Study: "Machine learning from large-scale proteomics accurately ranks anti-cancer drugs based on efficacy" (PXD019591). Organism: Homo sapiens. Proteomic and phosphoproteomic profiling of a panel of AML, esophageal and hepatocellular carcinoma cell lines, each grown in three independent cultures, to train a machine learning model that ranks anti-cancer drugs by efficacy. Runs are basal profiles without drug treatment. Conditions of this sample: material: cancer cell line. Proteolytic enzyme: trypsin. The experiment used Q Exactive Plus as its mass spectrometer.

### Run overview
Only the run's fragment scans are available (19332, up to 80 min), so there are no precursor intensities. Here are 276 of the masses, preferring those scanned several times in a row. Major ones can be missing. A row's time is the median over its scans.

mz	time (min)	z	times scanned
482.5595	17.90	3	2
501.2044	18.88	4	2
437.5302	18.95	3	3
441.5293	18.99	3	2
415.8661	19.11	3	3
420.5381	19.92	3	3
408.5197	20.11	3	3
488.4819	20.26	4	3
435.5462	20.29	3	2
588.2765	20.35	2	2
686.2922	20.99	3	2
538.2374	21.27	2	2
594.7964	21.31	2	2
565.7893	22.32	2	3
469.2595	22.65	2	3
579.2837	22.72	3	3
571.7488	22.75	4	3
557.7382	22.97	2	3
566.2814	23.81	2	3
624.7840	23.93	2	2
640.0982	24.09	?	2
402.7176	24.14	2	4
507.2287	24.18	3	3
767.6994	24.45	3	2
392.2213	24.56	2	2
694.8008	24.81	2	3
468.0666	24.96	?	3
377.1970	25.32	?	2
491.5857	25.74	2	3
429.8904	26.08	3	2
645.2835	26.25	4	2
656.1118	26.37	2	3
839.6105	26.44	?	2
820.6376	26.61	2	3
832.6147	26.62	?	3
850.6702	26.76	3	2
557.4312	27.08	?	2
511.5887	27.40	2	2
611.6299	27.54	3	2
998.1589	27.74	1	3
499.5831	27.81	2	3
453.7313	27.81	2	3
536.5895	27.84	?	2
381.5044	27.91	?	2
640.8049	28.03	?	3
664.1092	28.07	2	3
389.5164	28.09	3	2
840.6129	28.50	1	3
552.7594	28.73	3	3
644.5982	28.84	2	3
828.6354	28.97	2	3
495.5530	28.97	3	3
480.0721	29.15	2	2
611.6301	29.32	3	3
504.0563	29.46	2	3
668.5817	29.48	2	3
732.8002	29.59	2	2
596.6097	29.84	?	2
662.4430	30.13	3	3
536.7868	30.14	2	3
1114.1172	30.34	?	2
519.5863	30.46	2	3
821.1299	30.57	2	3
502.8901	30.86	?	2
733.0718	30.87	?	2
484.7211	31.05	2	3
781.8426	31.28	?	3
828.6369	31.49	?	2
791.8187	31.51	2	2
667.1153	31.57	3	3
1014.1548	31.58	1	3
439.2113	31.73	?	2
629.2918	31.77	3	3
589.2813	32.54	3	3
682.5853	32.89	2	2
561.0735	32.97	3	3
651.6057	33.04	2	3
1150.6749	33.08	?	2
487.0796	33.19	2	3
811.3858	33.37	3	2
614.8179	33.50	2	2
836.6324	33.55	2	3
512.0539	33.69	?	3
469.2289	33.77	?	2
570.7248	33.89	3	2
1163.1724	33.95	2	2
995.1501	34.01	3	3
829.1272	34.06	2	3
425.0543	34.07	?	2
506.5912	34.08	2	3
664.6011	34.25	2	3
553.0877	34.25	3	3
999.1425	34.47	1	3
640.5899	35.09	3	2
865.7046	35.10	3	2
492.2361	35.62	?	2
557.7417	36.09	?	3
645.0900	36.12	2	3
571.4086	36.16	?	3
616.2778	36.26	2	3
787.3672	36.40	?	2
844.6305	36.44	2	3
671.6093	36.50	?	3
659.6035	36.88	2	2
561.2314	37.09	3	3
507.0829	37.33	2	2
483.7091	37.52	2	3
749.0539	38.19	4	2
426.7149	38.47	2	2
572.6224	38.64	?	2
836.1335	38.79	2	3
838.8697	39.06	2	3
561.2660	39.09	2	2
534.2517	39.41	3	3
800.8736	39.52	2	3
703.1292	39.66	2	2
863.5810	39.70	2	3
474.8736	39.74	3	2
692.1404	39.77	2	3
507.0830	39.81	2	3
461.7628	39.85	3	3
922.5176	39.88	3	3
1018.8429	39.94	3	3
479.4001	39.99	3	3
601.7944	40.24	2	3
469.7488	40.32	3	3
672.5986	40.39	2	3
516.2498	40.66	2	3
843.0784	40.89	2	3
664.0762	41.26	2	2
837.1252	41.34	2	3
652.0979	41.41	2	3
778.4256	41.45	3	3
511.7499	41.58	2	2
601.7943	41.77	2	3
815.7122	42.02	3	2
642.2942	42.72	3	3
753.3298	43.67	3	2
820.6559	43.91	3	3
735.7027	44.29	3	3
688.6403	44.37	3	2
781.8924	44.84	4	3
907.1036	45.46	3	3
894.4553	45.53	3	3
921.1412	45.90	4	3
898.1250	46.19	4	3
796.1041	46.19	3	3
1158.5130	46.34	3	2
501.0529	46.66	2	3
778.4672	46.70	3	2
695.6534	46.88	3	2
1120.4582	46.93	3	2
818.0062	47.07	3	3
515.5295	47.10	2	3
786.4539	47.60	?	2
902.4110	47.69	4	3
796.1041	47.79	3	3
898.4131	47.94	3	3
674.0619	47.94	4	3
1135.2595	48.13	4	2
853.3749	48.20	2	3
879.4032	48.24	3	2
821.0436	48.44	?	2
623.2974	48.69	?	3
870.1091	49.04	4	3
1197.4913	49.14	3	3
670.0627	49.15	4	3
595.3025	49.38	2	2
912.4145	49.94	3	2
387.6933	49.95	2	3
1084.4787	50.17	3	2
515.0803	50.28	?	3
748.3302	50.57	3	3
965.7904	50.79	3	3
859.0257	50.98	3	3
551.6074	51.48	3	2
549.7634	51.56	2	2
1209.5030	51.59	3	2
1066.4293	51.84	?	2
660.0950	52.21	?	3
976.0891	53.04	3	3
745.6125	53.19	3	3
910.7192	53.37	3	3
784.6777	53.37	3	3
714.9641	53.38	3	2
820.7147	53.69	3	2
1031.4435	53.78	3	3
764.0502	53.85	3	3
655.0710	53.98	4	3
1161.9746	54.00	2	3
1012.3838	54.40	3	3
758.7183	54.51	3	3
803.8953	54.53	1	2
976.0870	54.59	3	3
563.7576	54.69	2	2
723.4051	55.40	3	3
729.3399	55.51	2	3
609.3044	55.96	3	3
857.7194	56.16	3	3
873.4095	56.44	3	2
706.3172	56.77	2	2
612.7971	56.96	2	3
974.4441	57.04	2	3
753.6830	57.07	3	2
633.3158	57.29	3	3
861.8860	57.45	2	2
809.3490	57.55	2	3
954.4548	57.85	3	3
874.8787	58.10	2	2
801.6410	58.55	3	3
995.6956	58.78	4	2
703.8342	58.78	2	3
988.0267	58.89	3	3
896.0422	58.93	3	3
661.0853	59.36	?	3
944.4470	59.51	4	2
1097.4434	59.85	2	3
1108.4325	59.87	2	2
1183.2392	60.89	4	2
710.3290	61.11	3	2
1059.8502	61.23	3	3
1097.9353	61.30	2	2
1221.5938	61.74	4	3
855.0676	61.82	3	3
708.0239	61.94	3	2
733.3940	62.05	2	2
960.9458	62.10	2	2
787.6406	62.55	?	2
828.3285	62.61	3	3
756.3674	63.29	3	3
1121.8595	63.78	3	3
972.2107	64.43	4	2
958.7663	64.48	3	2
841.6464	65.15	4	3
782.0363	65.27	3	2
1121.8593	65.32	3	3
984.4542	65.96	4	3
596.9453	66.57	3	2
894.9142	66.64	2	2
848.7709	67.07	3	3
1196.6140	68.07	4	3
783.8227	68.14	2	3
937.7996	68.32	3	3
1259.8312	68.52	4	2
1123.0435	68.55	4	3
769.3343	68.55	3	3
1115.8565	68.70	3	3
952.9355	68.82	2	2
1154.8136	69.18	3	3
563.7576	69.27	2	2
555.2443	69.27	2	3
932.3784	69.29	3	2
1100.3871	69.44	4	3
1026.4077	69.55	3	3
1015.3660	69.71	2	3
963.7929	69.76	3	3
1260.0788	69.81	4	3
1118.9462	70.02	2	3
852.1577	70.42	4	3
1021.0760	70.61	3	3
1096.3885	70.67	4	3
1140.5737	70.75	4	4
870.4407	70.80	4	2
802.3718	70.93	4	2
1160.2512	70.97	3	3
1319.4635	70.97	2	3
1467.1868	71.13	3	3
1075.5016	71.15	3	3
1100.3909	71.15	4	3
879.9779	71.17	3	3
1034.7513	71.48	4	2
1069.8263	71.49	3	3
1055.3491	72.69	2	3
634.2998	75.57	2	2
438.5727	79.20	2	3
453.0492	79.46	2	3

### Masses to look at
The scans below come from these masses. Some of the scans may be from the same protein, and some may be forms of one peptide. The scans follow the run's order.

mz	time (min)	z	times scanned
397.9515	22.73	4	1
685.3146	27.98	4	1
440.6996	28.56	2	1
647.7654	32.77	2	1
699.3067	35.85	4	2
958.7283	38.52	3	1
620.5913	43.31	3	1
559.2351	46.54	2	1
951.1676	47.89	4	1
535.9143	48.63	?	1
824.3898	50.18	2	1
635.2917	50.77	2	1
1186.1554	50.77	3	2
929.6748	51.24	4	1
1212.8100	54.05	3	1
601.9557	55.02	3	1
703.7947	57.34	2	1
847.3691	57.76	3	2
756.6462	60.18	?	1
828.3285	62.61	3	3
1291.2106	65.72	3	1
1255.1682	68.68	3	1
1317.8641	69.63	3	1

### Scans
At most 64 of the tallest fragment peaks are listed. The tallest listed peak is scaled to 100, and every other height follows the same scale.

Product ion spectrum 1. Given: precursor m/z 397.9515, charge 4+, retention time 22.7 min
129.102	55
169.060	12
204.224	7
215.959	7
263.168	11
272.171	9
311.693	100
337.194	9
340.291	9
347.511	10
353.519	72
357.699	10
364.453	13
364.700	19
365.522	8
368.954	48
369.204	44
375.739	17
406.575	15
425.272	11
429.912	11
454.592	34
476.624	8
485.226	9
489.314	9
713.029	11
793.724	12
Top hit: EGS[Phospho]EEKVKPPRPR
How sure: confident
Protein: Band 4.1-like protein 1 (EPB41L1, Q9H4G0)
Ions assigned: 169.06: b2-H2O, 263.17: y4++, 272.17: y2, 311.69: y5++, 375.74: y6++, 425.27: y7++, 489.31: y8++

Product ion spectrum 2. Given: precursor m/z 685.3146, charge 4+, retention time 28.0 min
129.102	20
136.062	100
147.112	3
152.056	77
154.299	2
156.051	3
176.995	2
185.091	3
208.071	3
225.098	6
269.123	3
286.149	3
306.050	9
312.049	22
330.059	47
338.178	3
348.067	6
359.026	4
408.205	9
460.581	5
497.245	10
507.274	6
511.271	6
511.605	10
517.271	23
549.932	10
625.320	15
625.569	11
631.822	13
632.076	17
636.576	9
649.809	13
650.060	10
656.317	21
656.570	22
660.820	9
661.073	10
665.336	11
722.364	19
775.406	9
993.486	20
Top hit: ERPVQS[Phospho]LKTSRDTS[Phospho]PSSGSAVSSSK
How sure: doubtful
Also possible: ERPVQSLKTS[Phospho]RDTS[Phospho]PSSGSAVSSSK (doubtful); ERPVQSLKT[Phospho]SRDTS[Phospho]PSSGSAVSSSK (doubtful); ERPVQS[Phospho]LKTS[Phospho]RDTSPSSGSAVSSSK (doubtful)
The peaks do not settle the modification site.
Protein: Periphilin-1 (PPHLN1, Q8NEY8), if the peptide is right
Ions assigned (best match): 129.10: y1-H2O, 147.11: y1, 269.12: b2-NH3, 286.15: b2, 408.21: y4, 497.25: y11++, 507.27: y5, 660.82: precursor-H3PO4++++, 661.07: precursor-H3PO4++++ isotope, 665.34: y7, 722.36: y8, 993.49: y11

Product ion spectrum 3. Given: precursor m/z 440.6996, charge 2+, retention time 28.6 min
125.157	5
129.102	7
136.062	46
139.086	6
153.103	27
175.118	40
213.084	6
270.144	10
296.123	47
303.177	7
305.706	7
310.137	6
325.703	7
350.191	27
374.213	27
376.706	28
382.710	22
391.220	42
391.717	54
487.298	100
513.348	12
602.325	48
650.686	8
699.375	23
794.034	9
Top hit: T[Phospho]PDIAQR
How sure: confident
Protein: STE20/SPS1-related proline-alanine-rich protein kinase (STK39, Q9UEW8)
Ions assigned: 175.12: y1, 213.08: int(PD), 296.12: b3-H3PO4, 303.18: y2, 350.19: y6++, 374.21: y3, 487.30: y4, 602.33: y5, 699.38: y6

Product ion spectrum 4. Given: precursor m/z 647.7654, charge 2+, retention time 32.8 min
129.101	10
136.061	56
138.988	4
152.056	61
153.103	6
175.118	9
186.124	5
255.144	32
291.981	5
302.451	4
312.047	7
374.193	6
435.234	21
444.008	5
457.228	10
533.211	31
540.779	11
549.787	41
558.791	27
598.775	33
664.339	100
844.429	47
Top hit: KGS[Phospho]PT[Phospho]PGFSTR
How sure: confident
Protein: Protein FAM83H (FAM83H, Q6ZRV2)
Ions assigned: 175.12: y1, 186.12: b2, 255.14: b3-H3PO4, 374.19: y7-H3PO4++, 533.21: b5-H3PO4, 598.78: precursor-H3PO4++, 664.34: y6, 844.43: y8-H3PO4

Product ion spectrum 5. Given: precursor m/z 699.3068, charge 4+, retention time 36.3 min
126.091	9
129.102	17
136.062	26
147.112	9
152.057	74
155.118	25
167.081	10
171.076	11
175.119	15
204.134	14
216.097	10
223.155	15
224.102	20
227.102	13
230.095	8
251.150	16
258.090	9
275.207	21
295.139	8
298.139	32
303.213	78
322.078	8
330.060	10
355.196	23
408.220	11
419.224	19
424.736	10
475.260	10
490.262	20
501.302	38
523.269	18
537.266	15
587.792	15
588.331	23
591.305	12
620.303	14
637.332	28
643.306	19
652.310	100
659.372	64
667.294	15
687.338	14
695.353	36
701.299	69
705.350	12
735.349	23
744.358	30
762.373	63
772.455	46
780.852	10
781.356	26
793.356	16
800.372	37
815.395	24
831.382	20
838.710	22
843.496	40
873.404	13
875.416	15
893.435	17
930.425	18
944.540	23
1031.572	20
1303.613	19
Top hit: S[Phospho]LDGAEFSRPASVSENHDAGPDGDKR
How sure: tentative
Also possible: SLDGAEFSRPASVS[Phospho]ENHDAGPDGDKR (doubtful); SLDGAEFSRPAS[Phospho]VSENHDAGPDGDKR (doubtful); SLDGAEFS[Phospho]RPASVSENHDAGPDGDKR (doubtful)
The peaks do not settle the modification site.
Protein: Band 4.1-like protein 1 (EPB41L1, Q9H4G0)
Ions assigned (best match): 175.12: y1, 298.14: b3-H3PO4, 303.21: y2, 355.20: int(PASV), 475.26: y4, 687.34: y6, 744.36: y7, 781.36: y22+++, 800.37: y23+++, 815.40: y8, 838.71: y24+++, 930.43: y9

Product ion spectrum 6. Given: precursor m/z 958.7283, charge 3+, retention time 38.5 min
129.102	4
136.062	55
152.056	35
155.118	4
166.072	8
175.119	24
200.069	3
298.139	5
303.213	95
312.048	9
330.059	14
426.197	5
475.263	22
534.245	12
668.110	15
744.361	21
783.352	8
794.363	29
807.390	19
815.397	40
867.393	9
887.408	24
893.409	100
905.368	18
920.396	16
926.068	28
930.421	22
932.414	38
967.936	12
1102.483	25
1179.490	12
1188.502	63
Top hit: SLDGAEFS[Phospho]RPASVS[Phospho]ENHDAGPDGDKR
How sure: doubtful
Also possible: SLDGAEFS[Phospho]RPAS[Phospho]VSENHDAGPDGDKR (doubtful); S[Phospho]LDGAEFSRPAS[Phospho]VSENHDAGPDGDKR (doubtful); S[Phospho]LDGAEFSRPASVS[Phospho]ENHDAGPDGDKR (doubtful)
The peaks do not settle the modification site.
Protein: Band 4.1-like protein 1 (EPB41L1, Q9H4G0)
Ions assigned (best match): 175.12: y1, 298.14: b3-H2O, 303.21: y2, 426.20: b5-H2O, 475.26: y4, 534.25: y10++, 744.36: y7, 783.35: y15-H3PO4++, 815.40: y8, 867.39: y17-H3PO4++, 926.07: precursor-H3PO4+++, 930.42: y9, 1102.48: y20-H3PO4++

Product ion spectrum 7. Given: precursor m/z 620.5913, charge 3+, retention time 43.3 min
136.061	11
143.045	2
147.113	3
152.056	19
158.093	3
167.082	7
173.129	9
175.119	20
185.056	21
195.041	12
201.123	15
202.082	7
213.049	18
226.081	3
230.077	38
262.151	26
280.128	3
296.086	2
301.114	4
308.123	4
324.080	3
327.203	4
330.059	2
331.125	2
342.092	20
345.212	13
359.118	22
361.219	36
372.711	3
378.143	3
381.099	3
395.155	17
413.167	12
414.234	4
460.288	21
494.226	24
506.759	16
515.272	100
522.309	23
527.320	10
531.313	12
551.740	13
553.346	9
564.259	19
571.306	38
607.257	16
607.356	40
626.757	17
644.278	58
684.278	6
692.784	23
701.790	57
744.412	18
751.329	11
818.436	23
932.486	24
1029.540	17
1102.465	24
Top hit: DNEVDGQDY[Phospho]HFVVSR
How sure: confident
Protein: Disks large homolog 3 (DLG3, Q92796)
Ions assigned: 158.09: y1-NH3, 175.12: y1, 202.08: a2, 213.05: b2-NH3, 230.08: b2, 262.15: y2, 301.11: int(DGQ), 331.13: a3, 342.09: b3-NH3, 359.12: b3, 361.22: y3, 372.71: y6++, 460.29: y4, 494.23: y7++, 551.74: y8++, 607.26: y9-NH3++, 607.36: y5, 644.28: y10++, 692.78: y11-H2O++, 701.79: y11++, 744.41: y6, 751.33: y12++, 1102.47: y8

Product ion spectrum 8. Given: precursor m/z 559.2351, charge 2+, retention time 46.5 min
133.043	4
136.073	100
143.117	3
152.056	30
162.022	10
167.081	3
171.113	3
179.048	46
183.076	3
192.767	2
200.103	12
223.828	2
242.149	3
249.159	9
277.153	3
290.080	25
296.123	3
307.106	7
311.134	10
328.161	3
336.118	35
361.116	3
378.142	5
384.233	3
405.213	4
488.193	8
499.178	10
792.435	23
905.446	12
Top hit: no confident match

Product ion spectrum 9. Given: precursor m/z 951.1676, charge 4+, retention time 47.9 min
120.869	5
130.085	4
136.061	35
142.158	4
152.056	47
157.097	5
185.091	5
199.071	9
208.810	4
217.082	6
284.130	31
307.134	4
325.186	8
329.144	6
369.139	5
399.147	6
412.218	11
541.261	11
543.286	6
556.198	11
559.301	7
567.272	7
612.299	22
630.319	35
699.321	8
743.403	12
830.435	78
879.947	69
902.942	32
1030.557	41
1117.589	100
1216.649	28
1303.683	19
Top hit: SPVQEASSATDTDTNS[Phospho]QEDPADTASVSSLSLSTGHTK
How sure: doubtful
Also possible: SPVQEASS[Phospho]ATDTDTNSQEDPADTASVSSLSLSTGHTK (doubtful); SPVQEASSATDTDT[Phospho]NSQEDPADTASVSSLSLSTGHTK (doubtful); SPVQEASSAT[Phospho]DTDTNSQEDPADTASVSSLSLSTGHTK (doubtful)
The peaks do not settle the modification site.
Protein: Protein FAM91A1 (FAM91A1, Q658Y4), if the peptide is right
Ions assigned (best match): 130.09: y1-NH3, 157.10: a2, 185.09: b2, 199.07: int(TD-H2O), 217.08: int(TD), 325.19: int(PVQ), 329.14: int(QEA), 399.15: int(DPAD), 412.22: b4, 541.26: b5, 543.29: y5, 559.30: y11++, 612.30: b6, 630.32: y6, 699.32: b7, 743.40: y7, 830.44: y8, 879.95: y18++, 1030.56: y10, 1117.59: y11, 1216.65: y12, 1303.68: y13

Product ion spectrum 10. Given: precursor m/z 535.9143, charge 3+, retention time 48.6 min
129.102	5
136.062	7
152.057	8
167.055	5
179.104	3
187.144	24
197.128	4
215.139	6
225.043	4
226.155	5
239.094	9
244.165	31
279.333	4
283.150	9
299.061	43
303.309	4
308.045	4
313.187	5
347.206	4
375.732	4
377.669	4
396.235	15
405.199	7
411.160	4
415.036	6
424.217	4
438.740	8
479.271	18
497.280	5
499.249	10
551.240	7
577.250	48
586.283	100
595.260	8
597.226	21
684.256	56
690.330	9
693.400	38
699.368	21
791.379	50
Top hit: RGS[Phospho]LTLTISGES[Phospho]PK
How sure: confident
Protein: Protein FAM83H (FAM83H, Q6ZRV2)
Ions assigned: 129.10: y1-H2O, 187.14: int(LT-CO), 197.13: int(LT-H2O), 215.14: int(LT), 226.16: y2-H2O, 239.09: b4-NH3++, 244.17: y2, 283.15: b3-H3PO4, 313.19: y3-H3PO4, 396.24: b4-H3PO4, 405.20: b7++, 411.16: y3, 497.28: b5-H3PO4, 499.25: y5-H3PO4, 577.25: b5-H2O, 586.28: y6-H3PO4, 595.26: b5, 597.23: y5, 684.26: y6, 690.33: b6-H2O, 699.37: y7-H3PO4, 791.38: b7-H2O

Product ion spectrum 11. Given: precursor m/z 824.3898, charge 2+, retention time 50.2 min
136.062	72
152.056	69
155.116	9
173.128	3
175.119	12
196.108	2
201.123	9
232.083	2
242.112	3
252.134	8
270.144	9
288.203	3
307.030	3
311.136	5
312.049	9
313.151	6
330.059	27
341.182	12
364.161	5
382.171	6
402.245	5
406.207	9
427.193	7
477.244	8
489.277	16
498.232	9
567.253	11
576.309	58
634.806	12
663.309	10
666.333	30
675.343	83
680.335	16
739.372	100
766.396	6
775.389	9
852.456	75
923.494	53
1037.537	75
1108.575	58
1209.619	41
Top hit: LSS[Phospho]ATANALYSSNLR
How sure: confident
Protein: Protein FAM83H (FAM83H, Q6ZRV2)
Ions assigned: 173.13: a2, 175.12: y1, 201.12: b2, 270.14: b3-H3PO4, 288.20: y2, 341.18: b4-H3PO4, 402.25: y3, 489.28: y4, 576.31: y5, 675.34: y13-H3PO4++, 739.37: y6, 852.46: y7, 923.49: y8, 1037.54: y9, 1108.58: y10, 1209.62: y11

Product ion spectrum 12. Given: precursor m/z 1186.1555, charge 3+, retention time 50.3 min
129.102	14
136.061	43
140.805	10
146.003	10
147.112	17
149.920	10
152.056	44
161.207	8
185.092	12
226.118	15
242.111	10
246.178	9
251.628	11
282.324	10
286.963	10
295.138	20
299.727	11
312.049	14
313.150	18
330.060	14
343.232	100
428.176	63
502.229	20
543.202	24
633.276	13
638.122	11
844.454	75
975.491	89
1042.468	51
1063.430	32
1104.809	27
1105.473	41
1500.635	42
Top hit: GAPSQDDESGGIEDSPDRGAC[Carbamidomethyl]ST[Phospho]PDMPQFEPVK
How sure: doubtful
Also possible: GAPSQDDESGGIEDS[Phospho]PDRGAC[Carbamidomethyl]STPDMPQFEPVK (doubtful); GAPSQDDESGGIEDSPDRGAC[Carbamidomethyl]S[Phospho]TPDMPQFEPVK (doubtful)
The peaks do not settle the modification site.
Protein: Band 4.1-like protein 1 (EPB41L1, Q9H4G0), if the peptide is right
Ions assigned (best match): 129.10: y1-H2O, 147.11: y1, 226.12: b3, 246.18: y2, 295.14: b4-H2O, 313.15: b4, 343.23: y3, 428.18: int(PSQD), 502.23: int(PQFE), 543.20: int(PSQDD), 844.45: y7, 975.49: y8

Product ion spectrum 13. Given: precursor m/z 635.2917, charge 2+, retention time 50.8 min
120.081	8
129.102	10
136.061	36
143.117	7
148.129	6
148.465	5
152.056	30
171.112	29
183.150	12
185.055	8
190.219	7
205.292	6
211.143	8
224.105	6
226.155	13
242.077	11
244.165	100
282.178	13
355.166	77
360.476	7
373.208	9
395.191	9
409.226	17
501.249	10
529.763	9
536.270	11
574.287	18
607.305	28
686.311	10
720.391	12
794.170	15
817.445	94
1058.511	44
Top hit: IGS[Phospho]DPLAYEPK
How sure: confident
Protein: Sodium/hydrogen exchanger 1 (SLC9A1, P19634)
Ions assigned: 129.10: y1-H2O, 143.12: a2, 171.11: b2, 183.15: int(PL-CO), 211.14: int(PL), 226.16: y2-H2O, 244.17: y2, 282.18: int(PLA), 373.21: y3, 409.23: y7++, 501.25: y9-H3PO4++, 529.76: y10-H3PO4++, 536.27: y4, 574.29: int(PLAYE), 607.31: y5, 720.39: y6, 817.45: y7, 1058.51: y10-H3PO4

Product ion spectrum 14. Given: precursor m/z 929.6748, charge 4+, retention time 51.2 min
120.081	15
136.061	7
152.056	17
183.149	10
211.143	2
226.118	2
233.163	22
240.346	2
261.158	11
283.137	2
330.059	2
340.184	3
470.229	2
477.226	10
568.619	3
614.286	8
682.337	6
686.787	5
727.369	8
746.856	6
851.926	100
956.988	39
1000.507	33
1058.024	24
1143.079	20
Top hit: FLS[Phospho]AQSHSTS[Phospho]PQGLDSPLPLEGSGAHQVLHNESK
How sure: doubtful
Also possible: FLSAQS[Phospho]HSTS[Phospho]PQGLDSPLPLEGSGAHQVLHNESK (doubtful); FLSAQSHS[Phospho]TS[Phospho]PQGLDSPLPLEGSGAHQVLHNESK (doubtful); FLSAQSHST[Phospho]S[Phospho]PQGLDSPLPLEGSGAHQVLHNESK (doubtful)
The peaks do not settle the modification site.
Protein: Protein FAM83H (FAM83H, Q6ZRV2), if the peptide is right
Ions assigned (best match): 120.08: F immonium, 183.15: int(PL-CO), 211.14: int(PL), 226.12: int(PQ), 233.16: a2, 261.16: b2, 283.14: int(PQG), 340.18: int(PLE), 477.23: y4, 614.29: y5, 682.34: y13++, 727.37: y6, 746.86: y14++, 851.93: y16++, 956.99: y18++, 1000.51: y19++, 1058.02: y20++, 1143.08: y22++

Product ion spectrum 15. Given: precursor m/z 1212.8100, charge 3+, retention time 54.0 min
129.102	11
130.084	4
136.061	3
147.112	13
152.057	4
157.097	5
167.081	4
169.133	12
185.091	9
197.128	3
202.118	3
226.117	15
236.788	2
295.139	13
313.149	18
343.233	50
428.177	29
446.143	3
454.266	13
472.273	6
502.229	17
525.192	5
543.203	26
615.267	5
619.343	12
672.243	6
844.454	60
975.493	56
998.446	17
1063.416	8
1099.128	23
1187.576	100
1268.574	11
Top hit: GAPSQDDESGGIEDS[Phospho]PDRGAC[Carbamidomethyl]ST[Phospho]PDMPQFEPVK
How sure: doubtful
Also possible: GAPSQDDESGGIEDS[Phospho]PDRGAC[Carbamidomethyl]S[Phospho]TPDMPQFEPVK (doubtful); GAPSQDDES[Phospho]GGIEDS[Phospho]PDRGAC[Carbamidomethyl]STPDMPQFEPVK (doubtful); GAPSQDDES[Phospho]GGIEDSPDRGAC[Carbamidomethyl]ST[Phospho]PDMPQFEPVK (doubtful)
The peaks do not settle the modification site.
Protein: Band 4.1-like protein 1 (EPB41L1, Q9H4G0), if the peptide is right
Ions assigned (best match): 129.10: y1-H2O, 130.08: y1-NH3, 147.11: y1, 157.10: int(PS-CO), 167.08: int(PS-H2O), 169.13: int(PV-CO), 185.09: int(PS), 197.13: int(PV), 226.12: b3, 295.14: b4-H2O, 313.15: b4, 343.23: y3, 428.18: int(PSQD), 454.27: y4-H2O, 472.27: y4, 502.23: int(PQFE), 543.20: int(PSQDD), 619.34: y5, 672.24: int(PSQDDE), 844.45: y7, 975.49: y8, 1187.58: y10

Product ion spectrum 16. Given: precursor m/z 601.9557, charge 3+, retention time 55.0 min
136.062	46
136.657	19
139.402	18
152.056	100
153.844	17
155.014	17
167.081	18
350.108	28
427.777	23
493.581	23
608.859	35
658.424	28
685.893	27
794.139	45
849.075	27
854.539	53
Top hit: AS[Phospho]PAT[Phospho]PAGHPVSGLLLR
How sure: fairly confident
Protein: Fibrosin-1-like protein (FBRSL1, Q9HCM7)
Ions assigned: 350.11: int(PAT[Phospho]), 427.78: y8++, 608.86: y12++, 658.42: y6, 685.89: y14-H3PO4++, 854.54: y8

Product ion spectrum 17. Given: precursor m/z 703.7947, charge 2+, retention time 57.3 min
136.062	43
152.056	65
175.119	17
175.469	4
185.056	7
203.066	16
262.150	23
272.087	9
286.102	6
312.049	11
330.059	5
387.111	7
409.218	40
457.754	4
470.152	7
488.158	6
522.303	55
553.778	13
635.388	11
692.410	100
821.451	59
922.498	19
Top hit: SDS[Phospho]DTEGLLFSR
How sure: confident
Protein: Band 4.1-like protein 1 (EPB41L1, Q9H4G0)
Ions assigned: 175.12: y1, 185.06: b2-H2O, 203.07: b2, 262.15: y2, 272.09: b3-H3PO4, 387.11: b4-H3PO4, 409.22: y3, 488.16: b5-H3PO4, 522.30: y4, 553.78: y10-H3PO4++, 635.39: y5, 692.41: y6, 821.45: y7, 922.50: y8

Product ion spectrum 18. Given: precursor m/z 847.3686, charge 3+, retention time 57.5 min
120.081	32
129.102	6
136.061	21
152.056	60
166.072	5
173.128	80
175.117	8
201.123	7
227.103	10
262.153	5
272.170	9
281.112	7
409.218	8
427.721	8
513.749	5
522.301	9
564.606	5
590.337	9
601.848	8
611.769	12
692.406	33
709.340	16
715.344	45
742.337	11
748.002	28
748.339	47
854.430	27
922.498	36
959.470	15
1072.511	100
Top hit: S[Phospho]LPELDRDKS[Phospho]DSDTEGLLFSR
How sure: tentative
Also possible: S[Phospho]LPELDRDKSDS[Phospho]DTEGLLFSR (doubtful); SLPELDRDKS[Phospho]DS[Phospho]DTEGLLFSR (doubtful)
The peaks do not settle the modification site.
Protein: Band 4.1-like protein 1 (EPB41L1, Q9H4G0)
Ions assigned (best match): 120.08: F immonium, 175.12: y1, 262.15: y2, 409.22: y3, 522.30: y4, 692.41: y6, 922.50: y8

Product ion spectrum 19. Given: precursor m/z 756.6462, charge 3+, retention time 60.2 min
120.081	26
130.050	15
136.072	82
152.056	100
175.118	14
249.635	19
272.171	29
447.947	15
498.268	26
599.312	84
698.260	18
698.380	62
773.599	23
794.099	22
Top hit: YQPLAS[Phospho]TAS[Phospho]DNDFVTPEPR
How sure: doubtful
Also possible: YQPLAST[Phospho]AS[Phospho]DNDFVTPEPR (doubtful); YQPLAS[Phospho]T[Phospho]ASDNDFVTPEPR (doubtful); Y[Phospho]QPLAS[Phospho]TASDNDFVTPEPR (doubtful)
The peaks do not settle the modification site.
Protein: Condensin complex subunit 1 (NCAPD2, Q15021), if the peptide is right
Ions assigned (best match): 120.08: F immonium, 175.12: y1, 249.64: y4++, 272.17: y2, 498.27: y4, 599.31: y5, 698.38: y6

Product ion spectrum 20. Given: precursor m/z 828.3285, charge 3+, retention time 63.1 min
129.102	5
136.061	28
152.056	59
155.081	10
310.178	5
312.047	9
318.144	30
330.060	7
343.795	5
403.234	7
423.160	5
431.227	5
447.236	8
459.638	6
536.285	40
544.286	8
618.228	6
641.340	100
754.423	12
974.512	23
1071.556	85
Top hit: S[Phospho]QSS[Phospho]S[Phospho]QGDNPLAPGYLPPHYK
How sure: doubtful
Also possible: S[Phospho]QS[Phospho]SS[Phospho]QGDNPLAPGYLPPHYK (doubtful); S[Phospho]QS[Phospho]S[Phospho]SQGDNPLAPGYLPPHYK (doubtful); SQS[Phospho]S[Phospho]S[Phospho]QGDNPLAPGYLPPHYK (doubtful)
The peaks do not settle the modification site.
Protein: Protein FAM83H (FAM83H, Q6ZRV2)
Ions assigned (best match): 129.10: y1-H2O, 155.08: int(PG), 310.18: y2, 318.14: int(PGY), 431.23: int(PGYL), 447.24: y3, 536.29: y9++, 544.29: y4, 641.34: y5, 754.42: y6, 974.51: y8, 1071.56: y9

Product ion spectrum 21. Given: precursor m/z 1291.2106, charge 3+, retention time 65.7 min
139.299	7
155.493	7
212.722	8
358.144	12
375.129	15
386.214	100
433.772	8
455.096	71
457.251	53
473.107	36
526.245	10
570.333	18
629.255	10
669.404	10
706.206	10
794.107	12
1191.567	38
Top hit: LASYLS[Phospho]GC[Carbamidomethyl]HGEDGGDDGLPAPMEAEAYEDDVLAPGGR
How sure: doubtful
Also possible: LAS[Phospho]YLSGC[Carbamidomethyl]HGEDGGDDGLPAPMEAEAYEDDVLAPGGR (doubtful); LASY[Phospho]LSGC[Carbamidomethyl]HGEDGGDDGLPAPMEAEAYEDDVLAPGGR (doubtful)
The peaks do not settle the modification site.
Protein: Protein FAM83H (FAM83H, Q6ZRV2), if the peptide is right
Ions assigned (best match): 358.14: int(PME), 386.21: y4, 457.25: y5, 570.33: y6, 629.26: int(PMEAEA), 669.40: y7, 1191.57: y11

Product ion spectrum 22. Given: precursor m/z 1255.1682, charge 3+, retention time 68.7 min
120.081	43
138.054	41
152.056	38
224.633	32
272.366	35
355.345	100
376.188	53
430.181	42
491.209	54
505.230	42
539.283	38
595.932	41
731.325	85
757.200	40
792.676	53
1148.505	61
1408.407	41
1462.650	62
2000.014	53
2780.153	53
Top hit: IFDEVMGC[Carbamidomethyl]FSDS[Phospho]PPQS[Phospho]PTFPEAGHTSLYDEDK
How sure: doubtful
Also possible: IFDEVMGC[Carbamidomethyl]FS[Phospho]DSPPQS[Phospho]PTFPEAGHTSLYDEDK (doubtful); IFDEVMGC[Carbamidomethyl]FSDS[Phospho]PPQSPT[Phospho]FPEAGHTSLYDEDK (doubtful)
The peaks do not settle the modification site.
Protein: Acetyl-CoA carboxylase 1 (ACACA, Q13085), if the peptide is right
Ions assigned (best match): 120.08: F immonium, 376.19: b3, 505.23: b4, 731.33: y13++, 1148.51: y20++

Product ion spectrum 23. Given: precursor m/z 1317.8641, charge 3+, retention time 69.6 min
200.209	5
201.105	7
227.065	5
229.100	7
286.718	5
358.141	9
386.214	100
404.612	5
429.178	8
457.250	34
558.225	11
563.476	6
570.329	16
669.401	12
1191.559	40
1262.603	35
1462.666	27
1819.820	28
Top hit: LAS[Phospho]YLS[Phospho]GC[Carbamidomethyl]HGEDGGDDGLPAPMEAEAYEDDVLAPGGR
How sure: doubtful
Also possible: LASY[Phospho]LS[Phospho]GC[Carbamidomethyl]HGEDGGDDGLPAPMEAEAYEDDVLAPGGR (doubtful); LAS[Phospho]Y[Phospho]LSGC[Carbamidomethyl]HGEDGGDDGLPAPMEAEAYEDDVLAPGGR (doubtful)
The peaks do not settle the modification site.
Protein: Protein FAM83H (FAM83H, Q6ZRV2), if the peptide is right
Ions assigned (best match): 201.11: int(PM-CO), 229.10: int(PM), 358.14: int(PME), 386.21: y4, 429.18: int(APME), 457.25: y5, 558.23: int(PMEAE), 570.33: y6, 669.40: y7, 1191.56: y11, 1262.60: y12, 1462.67: y14, 1819.82: y17

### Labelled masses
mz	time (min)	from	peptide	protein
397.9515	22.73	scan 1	EGS[Phospho]EEKVKPPRPR	EPB41L1
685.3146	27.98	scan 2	ERPVQS[Phospho]LKTSRDTS[Phospho]PSSGSAVSSSK (only a guess)	PPHLN1, if the peptide is right
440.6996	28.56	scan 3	T[Phospho]PDIAQR	STK39
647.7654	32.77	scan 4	KGS[Phospho]PT[Phospho]PGFSTR	FAM83H
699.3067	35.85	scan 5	S[Phospho]LDGAEFSRPASVSENHDAGPDGDKR (site uncertain)	EPB41L1
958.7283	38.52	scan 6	SLDGAEFS[Phospho]RPASVS[Phospho]ENHDAGPDGDKR (site uncertain)	EPB41L1
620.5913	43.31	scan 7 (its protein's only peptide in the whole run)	DNEVDGQDY[Phospho]HFVVSR	DLG3 (rests on one peptide)
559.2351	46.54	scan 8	unassigned	-
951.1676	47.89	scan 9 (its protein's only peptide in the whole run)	SPVQEASSATDTDTNS[Phospho]QEDPADTASVSSLSLSTGHTK (only a guess)	FAM91A1, if the peptide is right (rests on one peptide)
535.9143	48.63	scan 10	RGS[Phospho]LTLTISGES[Phospho]PK	FAM83H
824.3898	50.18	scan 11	LSS[Phospho]ATANALYSSNLR	FAM83H
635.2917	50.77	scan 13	IGS[Phospho]DPLAYEPK	SLC9A1
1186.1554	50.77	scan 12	GAPSQDDESGGIEDSPDRGAC[Carbamidomethyl]ST[Phospho]PDMPQFEPVK (only a guess)	EPB41L1, if the peptide is right
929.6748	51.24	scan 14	FLS[Phospho]AQSHSTS[Phospho]PQGLDSPLPLEGSGAHQVLHNESK (only a guess)	FAM83H, if the peptide is right
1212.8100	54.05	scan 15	GAPSQDDESGGIEDS[Phospho]PDRGAC[Carbamidomethyl]ST[Phospho]PDMPQFEPVK (only a guess)	EPB41L1, if the peptide is right
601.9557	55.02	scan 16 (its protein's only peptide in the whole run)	AS[Phospho]PAT[Phospho]PAGHPVSGLLLR	FBRSL1 (rests on one peptide)
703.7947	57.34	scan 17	SDS[Phospho]DTEGLLFSR	EPB41L1
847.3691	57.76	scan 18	S[Phospho]LPELDRDKS[Phospho]DSDTEGLLFSR (site uncertain)	EPB41L1
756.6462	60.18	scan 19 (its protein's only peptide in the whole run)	YQPLAS[Phospho]TAS[Phospho]DNDFVTPEPR (only a guess)	NCAPD2, if the peptide is right (rests on one peptide)
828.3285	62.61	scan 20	S[Phospho]QSS[Phospho]S[Phospho]QGDNPLAPGYLPPHYK (site uncertain)	FAM83H
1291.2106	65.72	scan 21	LASYLS[Phospho]GC[Carbamidomethyl]HGEDGGDDGLPAPMEAEAYEDDVLAPGGR (only a guess)	FAM83H, if the peptide is right
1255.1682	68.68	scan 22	IFDEVMGC[Carbamidomethyl]FSDS[Phospho]PPQS[Phospho]PTFPEAGHTSLYDEDK (only a guess)	ACACA, if the peptide is right
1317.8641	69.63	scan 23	LAS[Phospho]YLS[Phospho]GC[Carbamidomethyl]HGEDGGDDGLPAPMEAEAYEDDVLAPGGR (only a guess)	FAM83H, if the peptide is right

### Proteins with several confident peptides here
- Scans 1, 5, 6, 17 and 18: 4 peptides of Band 4.1-like protein 1 (EPB41L1, Q9H4G0). These scans cover residues 430-455, 562-574 and 639-659 of its 881 residues. Scans 12 and 15 may belong here too.
- Scans 4, 10, 11 and 20: 4 peptides of Protein FAM83H (FAM83H, Q6ZRV2). These scans cover residues 5-25, 879-889, 934-947 and 1023-1037 of its 1179 residues. Scans 14, 21 and 23 may belong here too.